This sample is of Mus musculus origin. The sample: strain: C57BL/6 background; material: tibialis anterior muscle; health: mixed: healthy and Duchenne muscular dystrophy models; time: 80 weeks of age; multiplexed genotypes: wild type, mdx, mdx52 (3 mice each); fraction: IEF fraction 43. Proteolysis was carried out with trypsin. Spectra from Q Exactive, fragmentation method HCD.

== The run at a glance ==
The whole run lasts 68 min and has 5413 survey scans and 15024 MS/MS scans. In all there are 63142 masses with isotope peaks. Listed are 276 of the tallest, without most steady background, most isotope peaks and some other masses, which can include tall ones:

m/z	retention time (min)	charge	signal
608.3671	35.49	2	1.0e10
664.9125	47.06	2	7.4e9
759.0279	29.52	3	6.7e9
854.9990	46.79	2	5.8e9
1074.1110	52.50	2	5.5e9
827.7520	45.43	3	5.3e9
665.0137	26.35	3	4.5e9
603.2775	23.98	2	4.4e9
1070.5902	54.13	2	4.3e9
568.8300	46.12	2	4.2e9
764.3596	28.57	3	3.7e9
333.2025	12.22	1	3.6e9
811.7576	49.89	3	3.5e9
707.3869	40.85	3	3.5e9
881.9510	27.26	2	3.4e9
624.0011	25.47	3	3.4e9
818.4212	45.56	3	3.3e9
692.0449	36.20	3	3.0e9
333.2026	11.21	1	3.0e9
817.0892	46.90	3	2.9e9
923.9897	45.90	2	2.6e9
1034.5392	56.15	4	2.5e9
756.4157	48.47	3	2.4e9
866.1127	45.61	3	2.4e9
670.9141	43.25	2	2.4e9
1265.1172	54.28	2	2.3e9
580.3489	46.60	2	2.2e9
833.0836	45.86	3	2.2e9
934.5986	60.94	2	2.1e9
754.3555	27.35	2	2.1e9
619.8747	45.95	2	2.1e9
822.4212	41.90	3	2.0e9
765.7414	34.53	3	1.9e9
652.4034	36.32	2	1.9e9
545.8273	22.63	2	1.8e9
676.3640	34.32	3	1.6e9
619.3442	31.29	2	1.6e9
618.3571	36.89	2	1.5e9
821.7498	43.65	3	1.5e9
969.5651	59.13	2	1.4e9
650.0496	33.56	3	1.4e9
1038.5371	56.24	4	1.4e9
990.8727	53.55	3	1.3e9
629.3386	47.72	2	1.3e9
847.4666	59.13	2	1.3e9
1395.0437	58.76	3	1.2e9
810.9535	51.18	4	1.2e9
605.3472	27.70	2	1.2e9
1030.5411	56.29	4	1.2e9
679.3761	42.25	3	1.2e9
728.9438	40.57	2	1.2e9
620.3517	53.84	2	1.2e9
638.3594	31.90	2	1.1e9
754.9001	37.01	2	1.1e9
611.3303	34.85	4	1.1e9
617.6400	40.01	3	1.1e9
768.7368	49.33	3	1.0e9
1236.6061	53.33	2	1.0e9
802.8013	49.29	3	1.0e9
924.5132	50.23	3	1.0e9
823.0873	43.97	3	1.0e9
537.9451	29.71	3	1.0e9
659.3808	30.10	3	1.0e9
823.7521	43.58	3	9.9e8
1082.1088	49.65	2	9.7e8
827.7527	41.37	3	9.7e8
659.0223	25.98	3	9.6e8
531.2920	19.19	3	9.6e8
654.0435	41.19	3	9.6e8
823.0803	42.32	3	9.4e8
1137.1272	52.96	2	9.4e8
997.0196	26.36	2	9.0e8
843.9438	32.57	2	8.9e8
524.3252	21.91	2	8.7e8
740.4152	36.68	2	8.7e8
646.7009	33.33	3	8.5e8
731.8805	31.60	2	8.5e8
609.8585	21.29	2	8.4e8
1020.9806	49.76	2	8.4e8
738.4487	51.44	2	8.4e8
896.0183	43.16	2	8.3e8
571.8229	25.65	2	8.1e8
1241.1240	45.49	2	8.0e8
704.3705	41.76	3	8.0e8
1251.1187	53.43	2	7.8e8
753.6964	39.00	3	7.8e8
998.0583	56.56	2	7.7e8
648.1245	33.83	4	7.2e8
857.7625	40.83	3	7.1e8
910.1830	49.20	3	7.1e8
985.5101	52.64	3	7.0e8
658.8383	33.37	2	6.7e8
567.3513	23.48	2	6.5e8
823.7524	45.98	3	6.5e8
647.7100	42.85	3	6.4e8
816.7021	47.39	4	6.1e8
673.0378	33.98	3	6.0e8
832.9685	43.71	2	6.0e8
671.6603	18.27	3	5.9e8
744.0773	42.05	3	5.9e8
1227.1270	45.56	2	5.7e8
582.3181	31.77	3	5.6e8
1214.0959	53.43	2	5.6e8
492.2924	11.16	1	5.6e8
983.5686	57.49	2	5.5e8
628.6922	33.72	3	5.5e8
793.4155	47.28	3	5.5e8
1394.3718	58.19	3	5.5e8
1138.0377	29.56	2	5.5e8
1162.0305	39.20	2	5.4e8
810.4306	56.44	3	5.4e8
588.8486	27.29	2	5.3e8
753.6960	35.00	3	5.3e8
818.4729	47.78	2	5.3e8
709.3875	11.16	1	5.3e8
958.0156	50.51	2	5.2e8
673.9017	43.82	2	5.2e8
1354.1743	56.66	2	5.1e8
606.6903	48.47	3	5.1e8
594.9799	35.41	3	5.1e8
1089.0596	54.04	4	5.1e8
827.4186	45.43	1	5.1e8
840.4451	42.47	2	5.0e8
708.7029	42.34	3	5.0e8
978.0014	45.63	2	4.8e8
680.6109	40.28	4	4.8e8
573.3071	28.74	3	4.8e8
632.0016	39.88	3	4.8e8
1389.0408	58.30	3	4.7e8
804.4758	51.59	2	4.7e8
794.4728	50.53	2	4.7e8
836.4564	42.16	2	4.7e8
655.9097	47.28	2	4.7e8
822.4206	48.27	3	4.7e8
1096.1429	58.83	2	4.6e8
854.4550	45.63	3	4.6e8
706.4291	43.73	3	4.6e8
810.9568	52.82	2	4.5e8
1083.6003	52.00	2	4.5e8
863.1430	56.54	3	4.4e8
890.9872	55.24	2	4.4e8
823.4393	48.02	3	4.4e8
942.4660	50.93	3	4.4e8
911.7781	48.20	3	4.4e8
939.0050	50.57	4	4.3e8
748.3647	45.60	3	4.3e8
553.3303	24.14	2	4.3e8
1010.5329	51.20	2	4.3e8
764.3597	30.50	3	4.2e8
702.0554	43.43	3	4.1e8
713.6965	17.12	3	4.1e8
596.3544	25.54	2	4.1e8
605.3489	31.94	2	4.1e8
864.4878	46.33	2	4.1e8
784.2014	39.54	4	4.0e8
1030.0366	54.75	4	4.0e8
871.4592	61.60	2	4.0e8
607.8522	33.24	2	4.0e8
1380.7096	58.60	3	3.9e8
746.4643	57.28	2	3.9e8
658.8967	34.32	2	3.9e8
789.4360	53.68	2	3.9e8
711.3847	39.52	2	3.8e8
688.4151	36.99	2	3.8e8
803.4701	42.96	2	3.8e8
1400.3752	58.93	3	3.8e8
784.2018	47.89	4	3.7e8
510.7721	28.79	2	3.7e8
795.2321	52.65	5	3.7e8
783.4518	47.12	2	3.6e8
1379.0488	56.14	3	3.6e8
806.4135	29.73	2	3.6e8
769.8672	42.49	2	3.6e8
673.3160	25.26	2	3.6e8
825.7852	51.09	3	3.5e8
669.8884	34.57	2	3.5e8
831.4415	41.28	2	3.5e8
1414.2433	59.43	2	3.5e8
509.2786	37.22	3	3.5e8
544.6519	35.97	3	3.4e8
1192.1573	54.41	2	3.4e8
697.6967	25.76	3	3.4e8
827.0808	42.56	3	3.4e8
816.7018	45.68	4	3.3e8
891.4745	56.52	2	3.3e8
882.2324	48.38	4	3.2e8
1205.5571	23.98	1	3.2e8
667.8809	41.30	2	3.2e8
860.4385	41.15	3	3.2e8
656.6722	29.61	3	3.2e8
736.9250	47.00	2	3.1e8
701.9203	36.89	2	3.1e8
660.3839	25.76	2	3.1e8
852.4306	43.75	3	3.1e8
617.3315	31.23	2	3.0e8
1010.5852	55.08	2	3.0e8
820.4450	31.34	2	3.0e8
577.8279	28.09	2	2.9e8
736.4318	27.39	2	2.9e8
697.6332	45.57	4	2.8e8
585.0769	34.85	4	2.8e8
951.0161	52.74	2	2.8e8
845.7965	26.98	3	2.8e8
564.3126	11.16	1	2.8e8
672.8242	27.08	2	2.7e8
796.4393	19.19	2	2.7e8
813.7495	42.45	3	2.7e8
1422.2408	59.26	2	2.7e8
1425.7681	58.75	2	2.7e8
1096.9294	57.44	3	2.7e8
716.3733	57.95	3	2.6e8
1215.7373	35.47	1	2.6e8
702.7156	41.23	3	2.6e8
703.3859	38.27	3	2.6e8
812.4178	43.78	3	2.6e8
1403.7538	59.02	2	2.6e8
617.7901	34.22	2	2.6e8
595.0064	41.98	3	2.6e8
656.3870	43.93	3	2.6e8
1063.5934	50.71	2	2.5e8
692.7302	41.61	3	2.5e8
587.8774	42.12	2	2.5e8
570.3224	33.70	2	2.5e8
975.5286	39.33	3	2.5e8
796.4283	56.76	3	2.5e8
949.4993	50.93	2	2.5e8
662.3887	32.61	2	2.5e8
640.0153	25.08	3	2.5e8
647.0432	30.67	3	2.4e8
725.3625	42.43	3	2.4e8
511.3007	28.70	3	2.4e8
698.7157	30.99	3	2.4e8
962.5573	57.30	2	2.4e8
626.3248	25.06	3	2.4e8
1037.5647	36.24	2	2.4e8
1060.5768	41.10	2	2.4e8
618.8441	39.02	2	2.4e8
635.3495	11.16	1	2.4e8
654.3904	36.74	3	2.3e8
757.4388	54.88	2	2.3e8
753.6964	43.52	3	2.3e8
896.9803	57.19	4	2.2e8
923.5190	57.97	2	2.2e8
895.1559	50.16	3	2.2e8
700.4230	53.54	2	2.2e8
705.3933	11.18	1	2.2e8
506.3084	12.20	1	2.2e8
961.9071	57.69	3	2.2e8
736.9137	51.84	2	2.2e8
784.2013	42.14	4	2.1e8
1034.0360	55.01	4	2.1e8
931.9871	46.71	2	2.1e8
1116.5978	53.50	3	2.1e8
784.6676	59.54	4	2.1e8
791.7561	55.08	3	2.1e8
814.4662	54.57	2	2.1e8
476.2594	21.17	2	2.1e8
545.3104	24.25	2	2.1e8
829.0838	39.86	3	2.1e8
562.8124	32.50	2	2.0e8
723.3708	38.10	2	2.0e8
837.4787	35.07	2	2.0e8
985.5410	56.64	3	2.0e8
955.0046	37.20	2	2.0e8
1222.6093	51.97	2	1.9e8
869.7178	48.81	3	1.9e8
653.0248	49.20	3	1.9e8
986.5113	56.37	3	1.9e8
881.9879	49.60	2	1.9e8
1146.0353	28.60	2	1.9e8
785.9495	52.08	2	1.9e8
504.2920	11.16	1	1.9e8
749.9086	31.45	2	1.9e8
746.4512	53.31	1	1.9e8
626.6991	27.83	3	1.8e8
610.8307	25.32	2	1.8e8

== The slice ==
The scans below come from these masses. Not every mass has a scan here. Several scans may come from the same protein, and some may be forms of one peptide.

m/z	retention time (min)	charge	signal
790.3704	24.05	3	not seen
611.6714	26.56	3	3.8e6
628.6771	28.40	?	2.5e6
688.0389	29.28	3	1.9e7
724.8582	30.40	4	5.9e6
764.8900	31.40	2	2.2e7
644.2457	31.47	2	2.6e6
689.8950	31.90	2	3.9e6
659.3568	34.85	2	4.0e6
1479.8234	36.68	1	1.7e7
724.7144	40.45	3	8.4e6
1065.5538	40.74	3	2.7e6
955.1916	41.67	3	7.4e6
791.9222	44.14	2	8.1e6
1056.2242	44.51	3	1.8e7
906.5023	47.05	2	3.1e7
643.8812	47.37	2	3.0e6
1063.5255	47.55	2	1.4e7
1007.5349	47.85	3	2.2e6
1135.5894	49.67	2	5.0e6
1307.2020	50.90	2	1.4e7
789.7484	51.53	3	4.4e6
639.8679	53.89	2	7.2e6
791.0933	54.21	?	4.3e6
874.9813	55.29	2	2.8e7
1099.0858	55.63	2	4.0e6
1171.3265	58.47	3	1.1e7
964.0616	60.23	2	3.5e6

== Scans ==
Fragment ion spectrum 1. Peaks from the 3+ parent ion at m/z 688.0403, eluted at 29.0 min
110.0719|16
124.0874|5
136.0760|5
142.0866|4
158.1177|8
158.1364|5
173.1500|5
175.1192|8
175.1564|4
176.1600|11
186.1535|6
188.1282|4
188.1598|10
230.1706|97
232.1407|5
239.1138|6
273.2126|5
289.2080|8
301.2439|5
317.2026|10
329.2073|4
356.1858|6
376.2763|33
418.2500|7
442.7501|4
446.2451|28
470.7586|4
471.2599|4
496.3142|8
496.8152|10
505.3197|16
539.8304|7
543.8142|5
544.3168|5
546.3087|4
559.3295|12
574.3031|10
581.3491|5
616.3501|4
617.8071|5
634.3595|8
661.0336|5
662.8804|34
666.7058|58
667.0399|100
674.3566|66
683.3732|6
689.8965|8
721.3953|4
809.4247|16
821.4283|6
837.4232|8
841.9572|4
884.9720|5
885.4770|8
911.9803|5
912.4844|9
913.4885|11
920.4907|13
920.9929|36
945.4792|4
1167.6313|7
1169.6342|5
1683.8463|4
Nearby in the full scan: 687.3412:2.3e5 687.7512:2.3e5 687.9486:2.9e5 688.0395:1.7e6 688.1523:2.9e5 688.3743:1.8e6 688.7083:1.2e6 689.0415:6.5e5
Annotation:
136.08  imm. Y
230.17  intact tag
289.21  a1
317.20  b1
376.28  y1
418.25  a2
446.25  b2
496.31  y4++
496.82  y4++ isotope
505.32  y2
539.83  y5++
559.33  b3
616.35  y3-H2O
634.36  y3
666.71  prec-CH4SO+++
667.04  prec-CH4SO+++ isotope
674.36  b4
809.42  a5
837.42  b5
First choice: [TMT6plex]-SELDYM[Oxidation]SK[TMT6plex]EEK[TMT6plex]
Est. probability: 99%
From: Titin (Ttn, A2ASS6)

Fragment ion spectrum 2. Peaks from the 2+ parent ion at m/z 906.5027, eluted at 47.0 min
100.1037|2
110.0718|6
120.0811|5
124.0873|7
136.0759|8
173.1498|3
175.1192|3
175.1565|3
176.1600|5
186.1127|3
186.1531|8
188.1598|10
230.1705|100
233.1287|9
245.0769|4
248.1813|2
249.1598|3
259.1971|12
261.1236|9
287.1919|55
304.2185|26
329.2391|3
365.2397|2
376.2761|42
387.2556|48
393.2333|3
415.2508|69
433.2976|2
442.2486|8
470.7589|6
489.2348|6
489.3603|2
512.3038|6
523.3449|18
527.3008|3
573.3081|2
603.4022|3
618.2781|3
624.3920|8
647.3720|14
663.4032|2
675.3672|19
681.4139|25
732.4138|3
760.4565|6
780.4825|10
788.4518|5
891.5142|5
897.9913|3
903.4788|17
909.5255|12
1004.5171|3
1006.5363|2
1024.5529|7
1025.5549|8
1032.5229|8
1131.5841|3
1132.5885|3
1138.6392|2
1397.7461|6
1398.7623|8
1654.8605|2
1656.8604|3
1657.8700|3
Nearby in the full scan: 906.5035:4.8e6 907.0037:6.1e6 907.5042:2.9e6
Annotation:
120.08  imm. F
136.08  imm. Y
230.17  intact tag
233.13  int(PY-CO)
245.08  int(DE)
259.20  a1
261.12  int(PY)
287.19  b1
376.28  y1
387.26  a2
415.25  b2
489.23  int(PYID)
512.30  b3
523.34  y2
618.28  int(PYIDE)
624.39  y3
647.37  a4
663.40  y4-H2O
675.37  b4
681.41  y4
760.46  a5
780.48  y5
788.45  b5
891.51  y6-H2O
897.99  prec-NH3++
903.48  b6
909.53  y6
1006.54  y7-H2O
1024.55  y7
1025.55  y7 isotope
1032.52  b7
1131.58  b8
1132.59  b8 isotope
1397.75  y10
First choice: [TMT6plex]-GQPYIDEVGTFK[TMT6plex]
Est. probability: 99%
From: Myelin protein P0 (Mpz, A0A5F8MPM4)

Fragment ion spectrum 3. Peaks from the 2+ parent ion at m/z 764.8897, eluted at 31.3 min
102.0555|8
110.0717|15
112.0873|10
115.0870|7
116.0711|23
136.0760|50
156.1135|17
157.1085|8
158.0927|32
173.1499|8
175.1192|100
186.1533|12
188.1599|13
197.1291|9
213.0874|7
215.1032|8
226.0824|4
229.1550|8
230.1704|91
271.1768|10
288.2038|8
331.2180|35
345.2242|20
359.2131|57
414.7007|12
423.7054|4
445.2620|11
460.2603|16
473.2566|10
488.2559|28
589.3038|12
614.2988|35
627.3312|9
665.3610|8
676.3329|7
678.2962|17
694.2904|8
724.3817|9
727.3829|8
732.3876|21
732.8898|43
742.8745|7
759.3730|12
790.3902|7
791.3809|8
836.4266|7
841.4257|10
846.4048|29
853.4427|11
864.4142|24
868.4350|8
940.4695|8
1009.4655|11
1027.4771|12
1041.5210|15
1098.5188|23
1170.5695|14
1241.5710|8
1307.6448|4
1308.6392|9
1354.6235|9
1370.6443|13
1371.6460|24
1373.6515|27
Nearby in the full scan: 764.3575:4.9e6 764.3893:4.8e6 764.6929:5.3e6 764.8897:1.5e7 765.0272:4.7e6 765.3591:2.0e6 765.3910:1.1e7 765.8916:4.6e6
Annotation:
102.06  imm. E
112.09  imm. R-NH3
136.08  imm. Y
157.11  y1-H2O
158.09  y1-NH3
175.12  y1
215.10  int(AE[Methyl])
230.17  intact tag
271.18  y2-NH3
288.20  y2
331.22  a1
359.21  b1
460.26  a2
488.26  b2
589.30  b3
665.36  y5
676.33  b4
759.37  b5-H2O
836.43  a6
846.40  b6-H2O
853.44  y7
864.41  b6
940.47  y8
1009.47  b7-H2O
1027.48  b7
1041.52  y9
1098.52  b8
1170.57  y10
1241.57  b9
First choice: [TMT6plex]-EETSTSYAE[Methyl]LR
Est. probability: 90%
From: Titin (Ttn, A2ASS6)

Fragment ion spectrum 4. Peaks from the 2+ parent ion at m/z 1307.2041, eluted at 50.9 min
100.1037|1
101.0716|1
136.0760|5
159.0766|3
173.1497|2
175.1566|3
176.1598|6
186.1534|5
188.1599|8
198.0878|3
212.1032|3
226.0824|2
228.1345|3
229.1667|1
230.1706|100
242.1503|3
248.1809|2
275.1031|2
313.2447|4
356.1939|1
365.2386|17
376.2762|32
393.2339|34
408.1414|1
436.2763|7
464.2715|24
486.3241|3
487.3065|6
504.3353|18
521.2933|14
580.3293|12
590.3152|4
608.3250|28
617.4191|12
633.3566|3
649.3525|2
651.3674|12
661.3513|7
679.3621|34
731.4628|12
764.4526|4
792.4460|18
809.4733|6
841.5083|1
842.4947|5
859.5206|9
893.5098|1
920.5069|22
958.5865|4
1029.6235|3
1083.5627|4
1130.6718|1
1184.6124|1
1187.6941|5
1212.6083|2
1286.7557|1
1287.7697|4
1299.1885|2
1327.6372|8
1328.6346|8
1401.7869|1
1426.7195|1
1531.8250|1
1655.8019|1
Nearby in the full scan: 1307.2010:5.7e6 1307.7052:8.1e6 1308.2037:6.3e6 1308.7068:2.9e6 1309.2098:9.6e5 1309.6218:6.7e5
Annotation:
101.07  imm. Q
136.08  imm. Y
159.08  int(SA)
228.13  int(VQ)
230.17  intact tag
242.15  int(LQ)
356.19  int(QNL)
365.24  a1
376.28  y1
393.23  b1
408.14  int(YED)
436.28  a2
464.27  b2
486.32  y2-H2O
487.31  y2-NH3
504.34  y2
521.29  b3
580.33  a4
590.32  b4-H2O
608.33  b4
617.42  y3
651.37  a5
661.35  b5-H2O
679.36  b5
731.46  y4
764.45  a6
792.45  b6
842.49  y5-NH3
859.52  y5
920.51  b7
958.59  y6
1029.62  y7
1083.56  b8
1130.67  y8
1184.61  a9
1187.69  y9
1212.61  b9
1286.76  y10
1327.64  b10
1328.63  b10 isotope
1401.79  y11
1655.80  b14
First choice: [TMT6plex]-YAGSALQYEDVGTAVQNLQK[TMT6plex]
Est. probability: 99%
From: Vacuolar protein sorting-associated protein VTA1 homolog (Vta1, Q9CR26)

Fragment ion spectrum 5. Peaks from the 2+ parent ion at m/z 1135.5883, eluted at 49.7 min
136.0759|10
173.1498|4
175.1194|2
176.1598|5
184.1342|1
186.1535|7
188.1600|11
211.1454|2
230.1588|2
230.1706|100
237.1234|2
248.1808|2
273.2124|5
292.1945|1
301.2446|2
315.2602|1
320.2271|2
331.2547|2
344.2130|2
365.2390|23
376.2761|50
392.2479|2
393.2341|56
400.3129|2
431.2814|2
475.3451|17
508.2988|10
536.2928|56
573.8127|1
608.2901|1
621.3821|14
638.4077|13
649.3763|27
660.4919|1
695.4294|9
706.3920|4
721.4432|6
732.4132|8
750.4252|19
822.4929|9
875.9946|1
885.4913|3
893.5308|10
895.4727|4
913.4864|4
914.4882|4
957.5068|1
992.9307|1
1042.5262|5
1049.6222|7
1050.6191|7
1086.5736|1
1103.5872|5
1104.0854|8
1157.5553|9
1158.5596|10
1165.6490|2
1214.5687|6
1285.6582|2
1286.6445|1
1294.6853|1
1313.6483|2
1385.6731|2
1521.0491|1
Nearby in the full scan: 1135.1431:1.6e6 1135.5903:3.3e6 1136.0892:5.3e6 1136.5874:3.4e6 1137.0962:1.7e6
Annotation:
136.08  imm. Y
230.17  intact tag
365.24  a1
376.28  y1
393.23  b1
475.35  y2
508.30  a2
536.29  b2
621.38  a3
638.41  y3
649.38  b3
721.44  y4-CH4SO
732.41  b4-H2O
750.43  b4
822.49  y5-CH4SO
885.49  a5
893.53  y6-CH4SO
895.47  b5-H2O
913.49  b5
914.49  b5 isotope
1042.53  b6
1049.62  y8-CH4SO
1050.62  y8-CH4SO isotope
1103.59  prec-CH4SO++
1104.09  prec-CH4SO++ isotope
1157.56  b7
1158.56  b7 isotope
1214.57  b8
1285.66  a9
1313.65  b9
First choice: [TMT6plex]-YE[Methyl]ITYEDGVATM[Oxidation]YVK[TMT6plex]
Est. probability: 90%
From: Titin (Ttn, A2ASS6)

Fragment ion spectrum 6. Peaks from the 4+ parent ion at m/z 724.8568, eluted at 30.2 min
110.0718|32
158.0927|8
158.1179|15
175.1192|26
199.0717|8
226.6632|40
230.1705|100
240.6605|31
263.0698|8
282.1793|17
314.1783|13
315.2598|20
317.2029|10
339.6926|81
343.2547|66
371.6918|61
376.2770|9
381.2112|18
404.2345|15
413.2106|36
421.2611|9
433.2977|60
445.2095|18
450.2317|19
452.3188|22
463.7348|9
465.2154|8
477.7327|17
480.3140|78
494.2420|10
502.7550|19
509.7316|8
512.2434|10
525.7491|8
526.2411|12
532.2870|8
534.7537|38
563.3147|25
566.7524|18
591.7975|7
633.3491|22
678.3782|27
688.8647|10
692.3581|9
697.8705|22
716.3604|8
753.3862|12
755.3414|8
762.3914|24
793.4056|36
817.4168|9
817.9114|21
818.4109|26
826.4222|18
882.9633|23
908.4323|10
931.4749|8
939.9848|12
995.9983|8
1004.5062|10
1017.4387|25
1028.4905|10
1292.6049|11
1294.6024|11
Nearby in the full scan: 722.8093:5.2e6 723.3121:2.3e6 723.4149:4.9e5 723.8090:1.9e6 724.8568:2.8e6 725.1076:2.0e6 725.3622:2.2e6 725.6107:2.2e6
Annotation:
110.07  imm. H
158.09  y1-NH3
175.12  y1
230.17  intact tag
240.66  b2++
263.07  int(M[Oxidation]D)
314.18  b3++
315.26  a1
343.25  b1
371.69  b4++
445.21  b5++
450.23  y4
452.32  a2
480.31  b2
509.73  b6++
563.31  y5
566.75  b7++
633.35  y9++
678.38  b4-CH4SO
688.86  y10-H2O++
692.36  y6
697.87  y10++
753.39  y11-H2O++
762.39  y11++
793.41  y7
817.42  y12-H2O++
817.91  y12-NH3++
818.41  y12-NH3++ isotope
826.42  y12++
882.96  y13++
908.43  y8
931.47  y14-NH3++
939.98  y14++
996.00  y15-NH3++
1004.51  y15++
First choice: [TMT6plex]-LHM[Oxidation]DM[Oxidation]ENLQEEK[TMT6plex]DTEISSTR
Est. probability: 99%
From: Sarcolemmal membrane-associated protein (Slmap, Q3URD3)

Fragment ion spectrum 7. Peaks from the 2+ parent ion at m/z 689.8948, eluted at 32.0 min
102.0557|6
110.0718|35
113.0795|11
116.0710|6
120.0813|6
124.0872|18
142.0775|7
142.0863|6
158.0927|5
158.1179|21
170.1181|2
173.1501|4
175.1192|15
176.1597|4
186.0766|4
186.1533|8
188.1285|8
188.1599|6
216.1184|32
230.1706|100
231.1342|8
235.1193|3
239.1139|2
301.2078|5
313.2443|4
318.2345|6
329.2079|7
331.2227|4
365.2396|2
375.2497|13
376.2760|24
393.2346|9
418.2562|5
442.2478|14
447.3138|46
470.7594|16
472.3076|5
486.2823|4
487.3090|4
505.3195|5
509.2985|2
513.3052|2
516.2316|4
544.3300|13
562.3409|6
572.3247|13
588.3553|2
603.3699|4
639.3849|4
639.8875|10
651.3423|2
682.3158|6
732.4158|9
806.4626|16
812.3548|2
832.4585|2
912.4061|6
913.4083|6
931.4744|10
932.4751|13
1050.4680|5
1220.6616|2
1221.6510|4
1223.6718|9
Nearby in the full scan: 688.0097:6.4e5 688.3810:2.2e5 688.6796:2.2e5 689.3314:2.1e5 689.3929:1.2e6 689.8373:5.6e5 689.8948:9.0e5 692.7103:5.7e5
Annotation: no assignments
First choice: no confident match

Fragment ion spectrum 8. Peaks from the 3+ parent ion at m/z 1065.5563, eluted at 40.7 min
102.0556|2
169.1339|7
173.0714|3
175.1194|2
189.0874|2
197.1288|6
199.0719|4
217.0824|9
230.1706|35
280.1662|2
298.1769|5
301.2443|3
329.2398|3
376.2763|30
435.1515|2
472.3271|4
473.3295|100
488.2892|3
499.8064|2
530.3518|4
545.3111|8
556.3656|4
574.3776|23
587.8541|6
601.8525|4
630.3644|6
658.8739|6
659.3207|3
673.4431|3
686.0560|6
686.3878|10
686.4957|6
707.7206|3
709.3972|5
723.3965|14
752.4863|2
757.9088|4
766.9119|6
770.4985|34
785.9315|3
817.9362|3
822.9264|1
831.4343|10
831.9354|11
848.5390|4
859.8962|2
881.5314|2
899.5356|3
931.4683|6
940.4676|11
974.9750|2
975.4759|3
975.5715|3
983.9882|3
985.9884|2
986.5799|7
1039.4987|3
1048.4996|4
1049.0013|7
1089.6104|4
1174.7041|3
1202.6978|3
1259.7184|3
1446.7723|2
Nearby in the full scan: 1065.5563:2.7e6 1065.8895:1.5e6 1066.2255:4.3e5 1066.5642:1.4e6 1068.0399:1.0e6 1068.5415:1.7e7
Annotation:
102.06  imm. E
169.13  int(PV-CO)
189.09  int(ES-CO)
197.13  int(PV)
199.07  int(ES-H2O)
217.08  int(ES)
230.17  intact tag
280.17  int(PVT-H2O)
298.18  int(PVT)
301.24  a1
329.24  b1
376.28  y1
435.15  int(SEW[Dioxidation])
473.33  y2
488.29  b4++
545.31  b5++
556.37  y3-H2O
574.38  y3
601.85  b6++
630.36  b7++
658.87  b8++
673.44  y4
686.50  b2
723.40  b9++
752.49  y5-H2O
757.91  b10-H2O++
766.91  b10++
770.50  y5
822.93  b11-NH3++
831.43  b11++
831.94  b11++ isotope
881.53  y6-H2O
899.54  y6
931.47  b12-H2O++
940.47  b12++
974.98  b13-H2O++
975.48  b13-NH3++
975.57  b4
983.99  b13++
986.58  y7
1039.50  b14-H2O++
1048.50  b14++
1049.00  b14++ isotope
1089.61  b5
1174.70  a6
1202.70  b6
1259.72  b7
First choice: [TMT6plex]-VK[TMT6plex]C[Carbamidomethyl]ENLGGESEW[Dioxidation]SEISEPVTPK[TMT6plex]
Est. probability: 90%
From: Titin (Ttn, A2ASS6)

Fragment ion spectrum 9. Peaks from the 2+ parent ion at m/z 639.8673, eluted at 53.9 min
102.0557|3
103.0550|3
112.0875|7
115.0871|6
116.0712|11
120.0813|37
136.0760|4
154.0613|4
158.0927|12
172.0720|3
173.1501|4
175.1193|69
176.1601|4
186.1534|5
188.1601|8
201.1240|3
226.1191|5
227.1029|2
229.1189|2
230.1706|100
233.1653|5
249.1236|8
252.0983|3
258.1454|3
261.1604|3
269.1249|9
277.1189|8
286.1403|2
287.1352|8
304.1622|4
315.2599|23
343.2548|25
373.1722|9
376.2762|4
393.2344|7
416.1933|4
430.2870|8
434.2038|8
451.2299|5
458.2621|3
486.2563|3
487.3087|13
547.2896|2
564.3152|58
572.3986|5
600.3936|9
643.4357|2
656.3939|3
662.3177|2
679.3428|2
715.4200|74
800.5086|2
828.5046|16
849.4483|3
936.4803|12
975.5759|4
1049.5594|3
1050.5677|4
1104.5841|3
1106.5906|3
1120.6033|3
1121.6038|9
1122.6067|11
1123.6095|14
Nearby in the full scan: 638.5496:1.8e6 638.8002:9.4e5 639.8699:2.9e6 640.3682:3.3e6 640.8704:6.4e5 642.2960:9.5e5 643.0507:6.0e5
Annotation:
102.06  imm. E
112.09  imm. R-NH3
120.08  imm. F
158.09  y1-NH3
175.12  y1
201.12  int(LD-CO)
229.12  int(LD)
230.17  intact tag
233.17  int(IF-CO)
249.12  int(FE-CO)
258.15  int(SGL)
261.16  int(IF)
277.12  int(FE)
286.14  int(GLD)
287.14  y2-NH3
304.16  y2
315.26  a1
343.25  b1
373.17  int(SGLD)
430.29  b2
434.20  y3-NH3
451.23  y3
487.31  b3
547.29  y4-NH3
564.32  y4
572.40  a4
600.39  b4
662.32  y5-NH3
679.34  y5
715.42  b5
800.51  a6
828.50  b6
849.45  y7
936.48  y8
975.58  b7
First choice: [TMT6plex]-ISGLDIFER
Est. probability: 99%
From: Titin (Ttn, A2ASS6)

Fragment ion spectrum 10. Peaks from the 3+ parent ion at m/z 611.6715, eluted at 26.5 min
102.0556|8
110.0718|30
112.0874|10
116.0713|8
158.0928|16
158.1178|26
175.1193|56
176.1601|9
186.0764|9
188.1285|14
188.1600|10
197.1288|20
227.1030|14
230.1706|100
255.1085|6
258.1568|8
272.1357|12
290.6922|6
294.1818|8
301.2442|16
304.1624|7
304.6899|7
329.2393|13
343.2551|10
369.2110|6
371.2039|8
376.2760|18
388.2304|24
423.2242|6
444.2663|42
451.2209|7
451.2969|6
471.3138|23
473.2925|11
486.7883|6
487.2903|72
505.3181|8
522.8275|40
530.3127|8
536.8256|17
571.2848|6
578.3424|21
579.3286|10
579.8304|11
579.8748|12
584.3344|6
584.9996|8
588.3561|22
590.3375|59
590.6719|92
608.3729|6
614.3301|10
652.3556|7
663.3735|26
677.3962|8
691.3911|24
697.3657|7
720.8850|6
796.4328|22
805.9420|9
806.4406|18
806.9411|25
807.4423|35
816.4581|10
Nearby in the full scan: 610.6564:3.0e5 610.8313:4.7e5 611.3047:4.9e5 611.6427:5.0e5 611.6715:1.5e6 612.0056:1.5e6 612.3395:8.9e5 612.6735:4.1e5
Annotation:
102.06  imm. E
112.09  imm. R-NH3
158.09  y1-NH3
175.12  y1
230.17  intact tag
272.14  y2-NH3
301.24  a1
329.24  b1
371.20  y3-NH3
388.23  y3
444.27  b2
473.29  a3
487.29  b5++
530.31  int(DGK[TMT6plex])
536.83  b6++
590.34  prec-CH4SO+++
590.67  prec-CH4SO+++ isotope
614.33  y5
697.37  y6-CH4SO
796.43  y7-CH4SO
First choice: [TMT6plex]-VDGK[TMT6plex]DVM[Oxidation]PEVNR
Est. probability: 99%
From: Glucose-6-phosphate isomerase (Gpi, P06745)

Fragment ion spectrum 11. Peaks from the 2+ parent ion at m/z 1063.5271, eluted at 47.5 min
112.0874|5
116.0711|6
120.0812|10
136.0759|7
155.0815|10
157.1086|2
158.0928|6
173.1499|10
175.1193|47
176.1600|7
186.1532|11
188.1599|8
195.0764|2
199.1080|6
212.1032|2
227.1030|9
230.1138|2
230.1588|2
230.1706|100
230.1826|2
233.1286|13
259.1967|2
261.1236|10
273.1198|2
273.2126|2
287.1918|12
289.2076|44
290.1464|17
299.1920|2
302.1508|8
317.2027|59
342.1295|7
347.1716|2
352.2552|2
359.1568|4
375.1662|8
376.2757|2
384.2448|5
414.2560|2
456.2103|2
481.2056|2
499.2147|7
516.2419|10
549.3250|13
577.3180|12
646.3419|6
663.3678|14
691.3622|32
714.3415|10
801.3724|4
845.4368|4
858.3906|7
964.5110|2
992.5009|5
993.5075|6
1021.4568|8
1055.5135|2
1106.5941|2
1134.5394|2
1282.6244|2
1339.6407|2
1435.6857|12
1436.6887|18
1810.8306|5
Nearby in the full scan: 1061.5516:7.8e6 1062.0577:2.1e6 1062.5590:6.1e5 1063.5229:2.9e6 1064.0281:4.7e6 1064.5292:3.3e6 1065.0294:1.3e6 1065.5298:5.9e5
Annotation:
112.09  imm. R-NH3
120.08  imm. F
136.08  imm. Y
155.08  int(PG)
157.11  y1-H2O
158.09  y1-NH3
175.12  y1
199.11  int(PT)
212.10  int(NP)
227.10  int(PE)
230.17  intact tag
233.13  int(PY-CO)
261.12  int(PY)
273.12  y2-NH3
289.21  a1
290.15  y2
302.15  int(PGF)
317.20  b1
342.13  int(PED)
375.17  int(PYN)
414.26  b2
499.21  y4-NH3
516.24  y4
549.33  a3
577.32  b3
663.37  a4
691.36  b4
714.34  y6
801.37  y7
845.44  b6
858.39  y8
964.51  a7
992.50  b7
993.51  b7 isotope
1021.46  y9
1134.54  y10
1435.69  y13
1436.69  y13 isotope
First choice: [TMT6plex]-SPYNPGFLYGSPTPEDR
Est. probability: 99%
From: Alpha-sarcoglycan (Sgca, P82350)

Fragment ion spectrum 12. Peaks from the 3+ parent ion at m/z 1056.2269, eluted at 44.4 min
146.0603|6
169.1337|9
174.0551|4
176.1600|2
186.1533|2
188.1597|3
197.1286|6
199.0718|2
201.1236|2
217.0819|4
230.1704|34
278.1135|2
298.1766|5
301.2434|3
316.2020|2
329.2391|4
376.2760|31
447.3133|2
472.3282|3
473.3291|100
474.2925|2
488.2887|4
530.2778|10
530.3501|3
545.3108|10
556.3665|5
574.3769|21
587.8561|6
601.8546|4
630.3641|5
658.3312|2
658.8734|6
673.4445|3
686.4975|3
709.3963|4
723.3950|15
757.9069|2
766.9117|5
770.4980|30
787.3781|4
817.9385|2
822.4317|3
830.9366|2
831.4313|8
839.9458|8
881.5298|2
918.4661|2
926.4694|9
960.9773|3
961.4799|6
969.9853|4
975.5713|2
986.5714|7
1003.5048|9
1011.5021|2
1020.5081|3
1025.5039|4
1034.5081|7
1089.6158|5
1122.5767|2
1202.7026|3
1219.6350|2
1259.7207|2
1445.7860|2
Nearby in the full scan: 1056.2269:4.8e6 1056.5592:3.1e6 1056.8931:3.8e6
Compared with scan 8, this peptide measures about 27.99 Da lighter. Shared peaks include scan 8's b10++, b11++, y1, y2, y3, y4, y5 and y7. Shifted by that mass, divided by the ion's charge: scan 8's b12++ to 926.47, b13++ to 969.99, b14++ to 1034.51.
Annotation:
169.13  int(PV-CO)
197.13  int(PV)
199.07  int(ES-H2O)
201.12  int(IS)
217.08  int(ES)
230.17  intact tag
278.11  int(W[Trp->Kynurenin]S)
298.18  int(PVT)
301.24  a1
329.24  b1
376.28  y1
473.33  y2
488.29  b4++
545.31  b5++
556.37  y3-H2O
574.38  y3
601.85  b6++
630.36  b7++
658.87  b8++
673.44  y4
686.50  b2
723.40  b9++
757.91  b10-H2O++
766.91  b10++
770.50  y5
822.43  b11-H2O++
831.43  b11++
881.53  y6-H2O
926.47  b12++
960.98  b13-H2O++
961.48  b13-NH3++
969.99  b13++
975.57  b4
986.57  y7
1025.50  b14-H2O++
1034.51  b14++
1089.62  b5
1202.70  b6
1259.72  b7
1445.79  b9
First choice: [TMT6plex]-VK[TMT6plex]C[Carbamidomethyl]ENLGGESEW[Trp->Kynurenin]SEISEPVTPK[TMT6plex]
Est. probability: 90%
From: Titin (Ttn, A2ASS6)

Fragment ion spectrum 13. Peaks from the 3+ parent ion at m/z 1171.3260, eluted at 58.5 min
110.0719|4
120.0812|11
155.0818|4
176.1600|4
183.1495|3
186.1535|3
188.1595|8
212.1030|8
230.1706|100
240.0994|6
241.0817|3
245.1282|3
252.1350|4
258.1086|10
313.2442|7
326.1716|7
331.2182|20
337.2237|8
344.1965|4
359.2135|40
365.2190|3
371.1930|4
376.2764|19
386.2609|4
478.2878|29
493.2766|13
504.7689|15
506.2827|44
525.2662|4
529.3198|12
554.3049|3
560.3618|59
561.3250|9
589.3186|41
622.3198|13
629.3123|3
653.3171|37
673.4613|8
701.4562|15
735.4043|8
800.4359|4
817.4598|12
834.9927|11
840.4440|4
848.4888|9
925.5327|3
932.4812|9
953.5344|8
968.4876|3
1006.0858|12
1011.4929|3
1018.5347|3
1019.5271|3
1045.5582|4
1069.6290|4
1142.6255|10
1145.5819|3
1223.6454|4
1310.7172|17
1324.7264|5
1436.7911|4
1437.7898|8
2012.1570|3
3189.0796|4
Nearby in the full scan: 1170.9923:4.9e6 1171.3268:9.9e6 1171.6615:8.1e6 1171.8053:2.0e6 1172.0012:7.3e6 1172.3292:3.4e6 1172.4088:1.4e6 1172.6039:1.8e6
Annotation:
120.08  imm. F
155.08  int(PG)
230.17  intact tag
240.10  int(QE-H2O)
245.13  int(PF)
252.14  int(PPG)
258.11  int(QE)
326.17  int(PID)
331.22  a1
344.20  int(PFV)
359.21  b1
365.22  int(PPGL)
371.19  int(LQE)
376.28  y1
478.29  a2
493.28  int(PPGLQ)
506.28  b2
525.27  int(PGLQE)
560.36  y3
589.32  b3-CH4SO
622.32  int(PPGLQE)
653.32  b3
701.46  int(PFVK[TMT6plex])
800.44  y5-NH3
817.46  y5
840.44  b6-CH4SO
932.48  y6
953.53  b7-CH4SO
1006.09  y14++
1142.63  y8
1145.58  b8
1310.72  y10
1436.79  b11-CH4SO
1437.79  b11-CH4SO isotope
First choice: [TMT6plex]-EFM[Oxidation]PPGLQELIPFVK[TMT6plex]PAPIDQEPSK[TMT6plex] selected as M+1
Est. probability: 98%
From: Serine--tRNA ligase, cytoplasmic (Sars1, P26638)

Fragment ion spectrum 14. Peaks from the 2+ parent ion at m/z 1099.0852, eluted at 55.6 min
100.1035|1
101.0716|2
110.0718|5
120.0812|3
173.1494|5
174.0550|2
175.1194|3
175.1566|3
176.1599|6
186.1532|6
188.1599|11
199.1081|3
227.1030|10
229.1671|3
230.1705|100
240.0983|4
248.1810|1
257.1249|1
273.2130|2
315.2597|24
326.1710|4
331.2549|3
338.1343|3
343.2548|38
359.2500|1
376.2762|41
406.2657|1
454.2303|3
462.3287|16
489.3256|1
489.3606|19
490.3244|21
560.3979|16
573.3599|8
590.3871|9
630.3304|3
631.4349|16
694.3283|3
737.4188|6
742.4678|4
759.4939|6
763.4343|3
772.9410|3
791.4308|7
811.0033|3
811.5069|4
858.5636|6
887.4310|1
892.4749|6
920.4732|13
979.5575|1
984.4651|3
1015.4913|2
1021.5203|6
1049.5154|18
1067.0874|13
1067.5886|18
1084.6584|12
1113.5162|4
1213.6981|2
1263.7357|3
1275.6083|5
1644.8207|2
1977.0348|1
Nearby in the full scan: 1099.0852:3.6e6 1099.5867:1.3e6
Annotation:
101.07  imm. Q
120.08  imm. F
199.11  int(EP-CO)
227.10  int(EP)
230.17  intact tag
315.26  a1
326.17  int(PEV)
343.25  b1
359.25  y1-NH3
376.28  y1
454.23  int(PEVQ)
462.33  a2
489.36  y2
490.32  b2
560.40  y3
573.36  b3-CH4SO
631.43  y4
742.47  y5-NH3
759.49  y5
791.43  b4-CH4SO
858.56  y6
920.47  b5-CH4SO
984.47  b5
1049.52  b6-CH4SO
1067.09  prec-CH4SO++
1067.59  prec-CH4SO++ isotope
1084.66  y8
1113.52  b6
1213.70  y9
1275.61  b8-CH4SO
1644.82  b12-CH4SO
First choice: [TMT6plex]-LFM[Oxidation]W[Dioxidation]EEPEVQAALK[TMT6plex]
Est. probability: 85%
Other contenders: something unlisted - 15%
From: C->U-editing enzyme APOBEC-2 (Apobec2, Q9WV35)

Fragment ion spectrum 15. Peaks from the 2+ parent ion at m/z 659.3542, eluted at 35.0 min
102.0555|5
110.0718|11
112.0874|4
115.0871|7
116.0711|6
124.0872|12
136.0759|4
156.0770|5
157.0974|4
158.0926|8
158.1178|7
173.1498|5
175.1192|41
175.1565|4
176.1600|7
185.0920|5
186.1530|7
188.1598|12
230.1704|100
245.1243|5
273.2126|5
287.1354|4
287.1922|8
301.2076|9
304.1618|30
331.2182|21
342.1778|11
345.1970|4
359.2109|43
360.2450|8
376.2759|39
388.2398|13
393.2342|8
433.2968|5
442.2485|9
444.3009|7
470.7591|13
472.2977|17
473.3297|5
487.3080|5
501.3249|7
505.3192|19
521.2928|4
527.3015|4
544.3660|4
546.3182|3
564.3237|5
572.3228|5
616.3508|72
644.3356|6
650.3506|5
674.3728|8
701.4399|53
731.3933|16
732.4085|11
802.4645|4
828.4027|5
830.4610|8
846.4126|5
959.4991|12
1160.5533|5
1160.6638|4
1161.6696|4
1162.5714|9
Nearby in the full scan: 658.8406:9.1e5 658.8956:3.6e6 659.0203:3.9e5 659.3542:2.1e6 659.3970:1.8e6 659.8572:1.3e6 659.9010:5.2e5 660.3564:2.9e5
Annotation:
102.06  imm. E
112.09  imm. R-NH3
158.09  y1-NH3
175.12  y1
230.17  intact tag
245.12  y2-NH3
331.22  a1
342.18  y3-NH3
359.21  b1
444.30  a2
472.30  b2
644.34  y6
650.35  prec-H2O++
674.37  b3
731.39  b4
802.46  a5
828.40  y7-H2O
830.46  b5
846.41  y7
959.50  b6
First choice: [TMT6plex]-EIW[Oxidation]GVEPSR
Est. probability: 90%
From: Glycogen phosphorylase, muscle form (Pygm, Q9WUB3)

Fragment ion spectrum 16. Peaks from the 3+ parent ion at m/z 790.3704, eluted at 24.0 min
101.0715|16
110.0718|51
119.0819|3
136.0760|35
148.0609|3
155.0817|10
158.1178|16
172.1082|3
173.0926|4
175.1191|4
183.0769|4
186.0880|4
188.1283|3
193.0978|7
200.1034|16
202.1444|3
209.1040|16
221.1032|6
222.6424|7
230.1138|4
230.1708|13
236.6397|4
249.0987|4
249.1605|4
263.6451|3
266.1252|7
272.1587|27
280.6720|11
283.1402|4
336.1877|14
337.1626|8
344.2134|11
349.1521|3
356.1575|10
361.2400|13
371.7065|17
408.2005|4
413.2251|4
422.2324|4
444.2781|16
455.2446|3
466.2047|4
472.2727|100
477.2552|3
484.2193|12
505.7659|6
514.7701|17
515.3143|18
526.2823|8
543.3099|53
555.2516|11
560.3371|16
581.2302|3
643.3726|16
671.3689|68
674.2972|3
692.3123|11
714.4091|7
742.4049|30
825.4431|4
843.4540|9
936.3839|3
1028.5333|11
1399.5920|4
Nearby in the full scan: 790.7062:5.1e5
Annotation:
101.07  imm. Q
110.07  imm. H
136.08  imm. Y
148.06  y1
155.08  int(AT-H2O)
172.11  int(QA-CO)
173.09  int(AT)
186.09  int(GQ)
200.10  int(QA)
209.10  int(HA)
230.11  int(TQ)
230.17  intact tag
266.13  int(HAG)
337.16  int(HAGA)
344.21  b2
349.15  int(QGY)
356.16  y3
444.28  a3
455.24  b3-NH3
466.20  y5-H2O
472.27  b3
484.22  y5
515.31  a4
526.28  b4-NH3
543.31  b4
555.25  y6
643.37  a5
671.37  b5
674.30  y7-H2O
692.31  y7
714.41  a6
742.40  b6
825.44  b7-H2O
843.45  b7
936.38  y9
1028.53  b9
First choice: [TMT6plex]-GGQAQATQGYLEDEHAGAHAE
Est. probability: 99%
From: C->U-editing enzyme APOBEC-2 (Apobec2, Q9WV35)

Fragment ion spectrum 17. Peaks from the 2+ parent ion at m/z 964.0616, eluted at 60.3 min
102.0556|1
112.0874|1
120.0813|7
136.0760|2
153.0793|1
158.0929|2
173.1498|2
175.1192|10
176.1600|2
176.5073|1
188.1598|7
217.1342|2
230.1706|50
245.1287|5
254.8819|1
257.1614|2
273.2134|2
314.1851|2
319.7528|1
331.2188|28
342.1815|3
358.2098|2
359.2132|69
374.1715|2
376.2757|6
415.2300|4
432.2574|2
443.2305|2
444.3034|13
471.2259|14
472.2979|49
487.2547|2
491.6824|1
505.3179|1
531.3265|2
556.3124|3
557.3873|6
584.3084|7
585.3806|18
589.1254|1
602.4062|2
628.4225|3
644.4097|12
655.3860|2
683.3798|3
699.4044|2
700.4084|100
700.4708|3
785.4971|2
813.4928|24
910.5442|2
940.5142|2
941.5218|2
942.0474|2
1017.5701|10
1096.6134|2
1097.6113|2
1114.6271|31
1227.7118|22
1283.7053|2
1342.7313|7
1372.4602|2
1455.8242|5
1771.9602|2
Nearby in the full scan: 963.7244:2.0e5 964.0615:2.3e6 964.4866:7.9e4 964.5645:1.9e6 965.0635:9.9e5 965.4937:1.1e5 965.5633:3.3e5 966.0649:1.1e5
Annotation:
102.06  imm. E
112.09  imm. R-NH3
120.08  imm. F
158.09  y1-NH3
175.12  y1
217.13  int(PF-CO)
230.17  intact tag
245.13  int(PF)
257.16  y2-NH3
314.19  y3-NH3
331.22  a1
342.18  int(PPF)
359.21  b1
374.17  int(PFE)
415.23  y4-NH3
432.26  y4
444.30  a2
471.23  int(PPFE)
472.30  b2
487.25  int(PFEI)
531.33  y5
557.39  a3
584.31  int(PPFEI)
585.38  b3
644.41  y6
683.38  int(PPFEIV)
700.41  b4
785.50  a5
813.49  b5
910.54  b6
1017.57  y9
1096.61  y10-H2O
1097.61  y10-H2O isotope
1114.63  y10
1227.71  y11
1283.71  b9
1342.73  y12
1455.82  y13
First choice: [TMT6plex]-ELIDLPPFEIVTGVR
Est. probability: 99%
From: C->U-editing enzyme APOBEC-2 (Apobec2, Q9WV35)

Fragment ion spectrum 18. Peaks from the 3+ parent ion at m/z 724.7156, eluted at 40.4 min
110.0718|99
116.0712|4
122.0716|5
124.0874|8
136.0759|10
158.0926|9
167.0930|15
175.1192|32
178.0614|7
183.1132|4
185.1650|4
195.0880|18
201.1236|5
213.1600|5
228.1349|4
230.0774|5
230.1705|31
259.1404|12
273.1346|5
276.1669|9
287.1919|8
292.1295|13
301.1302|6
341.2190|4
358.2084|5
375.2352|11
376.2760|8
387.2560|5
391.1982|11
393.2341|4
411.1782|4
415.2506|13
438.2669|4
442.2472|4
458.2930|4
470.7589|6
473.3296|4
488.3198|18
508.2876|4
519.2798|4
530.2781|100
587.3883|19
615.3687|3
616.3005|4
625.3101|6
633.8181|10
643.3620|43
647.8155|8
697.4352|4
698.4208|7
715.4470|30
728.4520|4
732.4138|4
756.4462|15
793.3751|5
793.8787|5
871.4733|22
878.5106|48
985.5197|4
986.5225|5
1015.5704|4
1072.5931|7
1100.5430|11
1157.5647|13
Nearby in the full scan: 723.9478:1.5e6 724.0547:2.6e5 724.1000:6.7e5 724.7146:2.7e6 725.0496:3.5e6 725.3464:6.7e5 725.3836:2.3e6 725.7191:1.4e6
Annotation:
110.07  imm. H
136.08  imm. Y
158.09  y1-NH3
167.09  int(GH-CO)
175.12  y1
183.11  int(VT-H2O)
185.17  int(VI-CO)
195.09  int(GH)
201.12  int(VT)
213.16  int(VI)
228.13  int(QV)
230.08  int(DN)
230.17  intact tag
259.14  y2-NH3
273.13  int(HY-CO)
276.17  y2
287.19  b1
292.13  int(YQ)
301.13  int(HY)
341.22  int(QVI)
358.21  y3-NH3
375.24  y3
387.26  a2
391.20  int(YQV)
415.25  b2
488.32  y4
508.29  y8++
530.28  b3
587.39  y5
615.37  a4
643.36  b4
647.82  b10++
697.44  y6-H2O
698.42  y6-NH3
715.45  y6
728.45  a5
756.45  b5
793.38  b12++
793.88  b12++ isotope
871.47  b6
878.51  y7
985.52  b7
986.52  b7 isotope
1015.57  y8
1072.59  y9
1100.54  b8
1157.56  b9
First choice: [TMT6plex]-GQDLIDNN[Deamidated]GHYQVIVTR
Est. probability: 99%
From: Titin (Ttn, A2ASS6)

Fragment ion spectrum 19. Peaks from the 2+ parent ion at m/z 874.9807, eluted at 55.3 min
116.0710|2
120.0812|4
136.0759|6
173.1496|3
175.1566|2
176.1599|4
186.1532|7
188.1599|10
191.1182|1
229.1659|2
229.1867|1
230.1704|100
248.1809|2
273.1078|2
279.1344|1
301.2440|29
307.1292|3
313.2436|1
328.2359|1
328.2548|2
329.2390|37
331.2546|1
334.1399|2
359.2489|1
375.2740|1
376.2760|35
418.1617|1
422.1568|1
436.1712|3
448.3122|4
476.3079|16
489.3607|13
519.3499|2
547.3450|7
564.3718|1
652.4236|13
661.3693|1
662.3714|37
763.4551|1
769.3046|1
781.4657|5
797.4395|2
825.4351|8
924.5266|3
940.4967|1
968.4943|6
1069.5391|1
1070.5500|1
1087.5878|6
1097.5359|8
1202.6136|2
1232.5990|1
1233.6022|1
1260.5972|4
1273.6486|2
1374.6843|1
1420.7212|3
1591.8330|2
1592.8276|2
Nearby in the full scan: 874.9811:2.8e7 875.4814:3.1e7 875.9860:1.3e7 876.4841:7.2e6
Annotation:
120.08  imm. F
136.08  imm. Y
230.17  intact tag
273.11  int(E[Methyl]E)
279.13  int(YE[Methyl]-CO)
301.24  a1
307.13  int(YE[Methyl])
329.24  b1
334.14  int(FAD)
359.25  y1-NH3
376.28  y1
418.16  int(YE[Methyl]E-H2O)
422.16  int(DYE[Methyl])
436.17  int(YE[Methyl]E)
448.31  a2
476.31  b2
489.36  y2
519.35  a3
547.35  b3
652.42  y3
662.37  b4
763.46  y4-H2O
781.47  y4
797.44  a5
825.44  b5
924.53  y5
940.50  a6
968.49  b6
1069.54  a7
1070.55  a7 isotope
1087.59  y6
1097.54  b7
1202.61  y7
1232.60  a8
1233.60  a8 isotope
1260.60  b8
1273.65  y8
1420.72  y9
First choice: [TMT6plex]-VFADYE[Methyl]EYIK[TMT6plex]
Est. probability: 90%
From: Glycogen phosphorylase, muscle form (Pygm, Q9WUB3)

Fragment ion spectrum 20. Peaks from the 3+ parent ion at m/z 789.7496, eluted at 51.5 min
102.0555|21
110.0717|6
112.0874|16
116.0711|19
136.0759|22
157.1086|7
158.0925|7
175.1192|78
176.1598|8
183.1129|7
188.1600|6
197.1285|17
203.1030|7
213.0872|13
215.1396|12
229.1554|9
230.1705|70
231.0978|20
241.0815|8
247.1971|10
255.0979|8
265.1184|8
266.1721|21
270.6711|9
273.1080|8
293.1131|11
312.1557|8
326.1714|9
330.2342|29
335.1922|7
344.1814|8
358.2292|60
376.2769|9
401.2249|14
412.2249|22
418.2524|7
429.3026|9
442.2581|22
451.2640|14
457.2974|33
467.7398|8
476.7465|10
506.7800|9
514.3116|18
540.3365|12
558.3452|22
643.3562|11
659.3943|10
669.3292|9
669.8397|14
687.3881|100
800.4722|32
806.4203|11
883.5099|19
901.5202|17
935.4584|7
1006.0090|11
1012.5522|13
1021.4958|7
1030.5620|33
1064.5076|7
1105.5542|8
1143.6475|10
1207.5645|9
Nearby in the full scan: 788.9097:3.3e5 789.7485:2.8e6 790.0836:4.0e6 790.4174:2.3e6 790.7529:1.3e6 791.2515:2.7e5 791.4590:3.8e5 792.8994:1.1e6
Annotation:
102.06  imm. E
112.09  imm. R-NH3
136.08  imm. Y
157.11  y1-H2O
158.09  y1-NH3
175.12  y1
197.13  int(IT-H2O)
203.10  int(TE-CO)
213.09  int(TE-H2O)
215.14  int(IT)
230.17  intact tag
231.10  int(TE)
255.10  int(E[Methyl]E-H2O)
265.12  int(EY-CO)
266.17  y4++
273.11  int(E[Methyl]E)
293.11  int(EY)
326.17  int(TEI-H2O)
330.23  a1
344.18  int(TEI)
358.23  b1
401.22  y3-NH3
412.22  y6++
418.25  y3
429.30  a2
457.30  b2
467.74  y7-H2O++
476.75  y7++
514.31  y4-NH3
540.34  b3-H2O
558.35  b3
643.36  y5-NH3
659.39  a4
687.39  b4
800.47  b5
806.42  y6-NH3
883.51  b6-H2O
901.52  b6
935.46  y7-NH3
1012.55  b7-H2O
1030.56  b7
1064.51  y8-NH3
1143.65  b8
1207.56  y9-NH3
First choice: [TMT6plex]-QVTEITEIE[Methyl]EEYEISRR
Est. probability: 70%
Other contenders: [TMT6plex]-QVTEITEIEE[Methyl]EYEISRR - 20%
Localization is not certain.
From: Titin (Ttn, A2ASS6)

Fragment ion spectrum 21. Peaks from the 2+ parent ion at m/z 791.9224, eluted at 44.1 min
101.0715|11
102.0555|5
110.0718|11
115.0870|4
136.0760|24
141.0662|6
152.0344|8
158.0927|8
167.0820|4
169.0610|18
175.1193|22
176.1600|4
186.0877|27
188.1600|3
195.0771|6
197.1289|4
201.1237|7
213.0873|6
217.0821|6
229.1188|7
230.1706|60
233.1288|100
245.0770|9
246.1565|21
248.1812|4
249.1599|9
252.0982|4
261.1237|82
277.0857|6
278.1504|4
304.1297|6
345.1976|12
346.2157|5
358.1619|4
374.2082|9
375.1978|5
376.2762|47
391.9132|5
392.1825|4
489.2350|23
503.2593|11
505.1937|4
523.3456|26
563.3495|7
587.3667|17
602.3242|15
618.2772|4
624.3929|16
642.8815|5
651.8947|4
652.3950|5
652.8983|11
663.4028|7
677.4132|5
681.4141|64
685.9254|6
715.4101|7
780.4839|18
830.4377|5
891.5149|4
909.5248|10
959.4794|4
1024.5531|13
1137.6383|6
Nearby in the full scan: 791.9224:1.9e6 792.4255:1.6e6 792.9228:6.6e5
Against scan 2, the neutral mass is about 229.16 Da lighter. The peaks in common include that scan's y1, y2, y3, y4, y5, y6 and y7. Shifted by that mass: scan 2's b2 to 186.09.
Annotation:
101.07  imm. Q
102.06  imm. E
136.08  imm. Y
158.09  a2
169.06  b2-NH3
186.09  b2
230.17  intact tag
358.16  int(IDE)
374.21  int(PYI)
376.28  y1
392.18  int(YID)
489.24  int(PYID)
523.35  y2
618.28  int(PYIDE)
624.39  y3
663.40  y4-H2O
681.41  y4
780.48  y5
891.51  y6-H2O
909.52  y6
1024.55  y7
1137.64  y8
First choice: GQPYIDEVGTFK[TMT6plex]
Est. probability: 99%
From: Myelin protein P0 (Mpz, A0A5F8MPM4)

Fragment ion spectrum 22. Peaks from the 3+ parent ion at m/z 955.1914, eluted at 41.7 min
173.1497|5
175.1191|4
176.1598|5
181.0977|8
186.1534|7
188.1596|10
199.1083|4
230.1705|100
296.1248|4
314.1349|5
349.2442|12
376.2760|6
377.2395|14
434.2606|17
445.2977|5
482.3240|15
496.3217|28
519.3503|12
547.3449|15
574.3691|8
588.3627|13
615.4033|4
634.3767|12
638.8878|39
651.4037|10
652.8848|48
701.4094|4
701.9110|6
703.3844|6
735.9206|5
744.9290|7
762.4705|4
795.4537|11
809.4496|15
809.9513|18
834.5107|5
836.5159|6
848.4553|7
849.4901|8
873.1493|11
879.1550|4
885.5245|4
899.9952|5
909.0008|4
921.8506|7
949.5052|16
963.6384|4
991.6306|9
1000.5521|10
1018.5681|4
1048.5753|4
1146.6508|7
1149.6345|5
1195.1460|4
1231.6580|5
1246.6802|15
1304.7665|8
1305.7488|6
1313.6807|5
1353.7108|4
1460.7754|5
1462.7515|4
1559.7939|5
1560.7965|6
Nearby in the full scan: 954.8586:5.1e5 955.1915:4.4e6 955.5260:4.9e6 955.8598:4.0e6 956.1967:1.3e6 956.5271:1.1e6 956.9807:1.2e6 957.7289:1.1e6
Annotation:
181.10  int(PT-H2O)
199.11  int(PT)
230.17  intact tag
296.12  int(PSE-H2O)
314.13  int(PSE)
349.24  a1
376.28  y1
377.24  b1
434.26  b2
445.30  int(SK[TMT6plex])
496.32  b5++
519.35  a3
547.34  b3
588.36  b7++
615.40  int(GLSK[TMT6plex])
634.38  b4
652.88  b8++
701.41  b9++
701.91  b9++ isotope
735.92  b10-H2O++
744.93  b10++
809.45  b11++
809.95  b11++ isotope
848.46  y4
900.00  b13-NH3++
949.51  y5
963.64  a5
991.63  b5
1048.58  y6
1246.68  y8
1304.77  b8
1462.75  y10
1559.79  y11
1560.80  y11 isotope
First choice: [TMT6plex]-FGLSK[TMT6plex]PSEPSEPTVTK[Succinyl]EDK[TMT6plex]
Est. probability: 90%
From: Titin (Ttn, A2ASS6)

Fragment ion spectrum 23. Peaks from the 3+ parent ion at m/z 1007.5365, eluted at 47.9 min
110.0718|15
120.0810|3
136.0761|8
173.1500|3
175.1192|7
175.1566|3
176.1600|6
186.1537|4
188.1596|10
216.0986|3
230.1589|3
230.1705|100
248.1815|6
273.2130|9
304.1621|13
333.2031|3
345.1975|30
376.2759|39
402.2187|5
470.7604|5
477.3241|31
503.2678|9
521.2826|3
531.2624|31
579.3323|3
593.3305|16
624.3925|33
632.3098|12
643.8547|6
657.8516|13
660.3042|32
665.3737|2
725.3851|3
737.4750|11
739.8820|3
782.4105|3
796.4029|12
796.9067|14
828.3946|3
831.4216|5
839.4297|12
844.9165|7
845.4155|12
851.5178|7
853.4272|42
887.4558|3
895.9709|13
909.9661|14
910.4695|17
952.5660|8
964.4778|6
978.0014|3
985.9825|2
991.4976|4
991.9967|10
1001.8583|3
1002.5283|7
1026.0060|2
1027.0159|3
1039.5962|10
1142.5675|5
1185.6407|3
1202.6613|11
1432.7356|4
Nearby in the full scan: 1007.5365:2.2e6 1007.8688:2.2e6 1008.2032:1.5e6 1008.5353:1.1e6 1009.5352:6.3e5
Annotation:
120.08  imm. F
136.08  imm. Y
216.10  int(TN)
230.16  y2-H2O++
230.17  intact tag
345.20  b1
376.28  y1
402.22  b2
477.32  y2
503.27  a3
531.26  b3
593.33  b7++
624.39  y3
632.31  a4
657.85  b8++
660.30  b4
737.48  y4
796.40  b10++
796.91  b10++ isotope
828.39  b6
844.92  b11-NH3++
845.42  b11-NH3++ isotope
851.52  y5
853.43  b11++
909.97  b12++
910.47  b12++ isotope
952.57  y6
991.50  b13++
1001.86  prec-NH3+++
1026.01  b14-H2O++
1039.60  y7
1142.57  b16++
1185.64  b7
1202.66  y8
First choice: [TMT6plex]-DGEEPAK[TMT6plex]EYNNIYSTNIFTK[TMT6plex]
Est. probability: 99%
From: Arylsulfatase B (Arsb, P50429)

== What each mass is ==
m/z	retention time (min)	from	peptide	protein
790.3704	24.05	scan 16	[TMT6plex]-GGQAQATQGYLEDEHAGAHAE	Apobec2
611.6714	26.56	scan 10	[TMT6plex]-VDGK[TMT6plex]DVM[Oxidation]PEVNR	Gpi
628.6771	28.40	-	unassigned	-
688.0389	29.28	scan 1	[TMT6plex]-SELDYM[Oxidation]SK[TMT6plex]EEK[TMT6plex]	Ttn
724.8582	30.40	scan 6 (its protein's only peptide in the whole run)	[TMT6plex]-LHM[Oxidation]DM[Oxidation]ENLQEEK[TMT6plex]DTEISSTR	Slmap (rests on one peptide)
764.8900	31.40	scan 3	[TMT6plex]-EETSTSYAE[Methyl]LR	Ttn
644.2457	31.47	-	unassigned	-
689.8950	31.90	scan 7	unassigned	-
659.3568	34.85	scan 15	[TMT6plex]-EIW[Oxidation]GVEPSR	Pygm
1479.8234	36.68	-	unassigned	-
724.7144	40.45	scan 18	[TMT6plex]-GQDLIDNN[Deamidated]GHYQVIVTR	Ttn
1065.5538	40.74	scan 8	[TMT6plex]-VK[TMT6plex]C[Carbamidomethyl]ENLGGESEW[Dioxidation]SEISEPVTPK[TMT6plex]	Ttn
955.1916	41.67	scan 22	[TMT6plex]-FGLSK[TMT6plex]PSEPSEPTVTK[Succinyl]EDK[TMT6plex]	Ttn
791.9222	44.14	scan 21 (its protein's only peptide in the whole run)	GQPYIDEVGTFK[TMT6plex]	Mpz (rests on one peptide)
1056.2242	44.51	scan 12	[TMT6plex]-VK[TMT6plex]C[Carbamidomethyl]ENLGGESEW[Trp->Kynurenin]SEISEPVTPK[TMT6plex]	Ttn
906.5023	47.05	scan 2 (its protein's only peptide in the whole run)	[TMT6plex]-GQPYIDEVGTFK[TMT6plex]	Mpz (rests on one peptide)
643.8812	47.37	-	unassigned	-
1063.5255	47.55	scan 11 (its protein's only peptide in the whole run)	[TMT6plex]-SPYNPGFLYGSPTPEDR	Sgca (rests on one peptide)
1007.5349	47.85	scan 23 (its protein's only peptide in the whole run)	[TMT6plex]-DGEEPAK[TMT6plex]EYNNIYSTNIFTK[TMT6plex]	Arsb (rests on one peptide)
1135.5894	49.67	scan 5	[TMT6plex]-YE[Methyl]ITYEDGVATM[Oxidation]YVK[TMT6plex]	Ttn
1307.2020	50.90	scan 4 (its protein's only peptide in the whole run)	[TMT6plex]-YAGSALQYEDVGTAVQNLQK[TMT6plex]	Vta1 (rests on one peptide)
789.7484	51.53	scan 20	[TMT6plex]-QVTEITEIE[Methyl]EEYEISRR (site uncertain)	Ttn
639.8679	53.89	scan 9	[TMT6plex]-ISGLDIFER	Ttn
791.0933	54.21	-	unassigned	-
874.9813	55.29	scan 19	[TMT6plex]-VFADYE[Methyl]EYIK[TMT6plex]	Pygm
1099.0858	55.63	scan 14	[TMT6plex]-LFM[Oxidation]W[Dioxidation]EEPEVQAALK[TMT6plex]	Apobec2
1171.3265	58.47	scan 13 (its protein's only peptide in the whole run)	[TMT6plex]-EFM[Oxidation]PPGLQELIPFVK[TMT6plex]PAPIDQEPSK[TMT6plex] selected as M+1	Sars1 (rests on one peptide)
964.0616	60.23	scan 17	[TMT6plex]-ELIDLPPFEIVTGVR	Apobec2

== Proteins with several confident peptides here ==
- Scans 1, 3, 5, 8, 9, 12, 18, 20 and 22: 8 peptides of Titin (Ttn, A2ASS6). These scans cover residues 32688-32709, 32853-32869, 32989-33007, 33116-33124, 33404-33418, 33958-33968, 34009-34019 and 34029-34045 of its 35213 residues.
- Scans 14, 16 and 17: 3 peptides of C->U-editing enzyme APOBEC-2 (Apobec2, Q9WV35). These scans cover residues 32-46, 80-100 and 154-167 of its 224 residues.
- Scans 15 and 19: 2 peptides of Glycogen phosphorylase, muscle form (Pygm, Q9WUB3). These scans cover residues 774-783 and 824-832 of its 842 residues.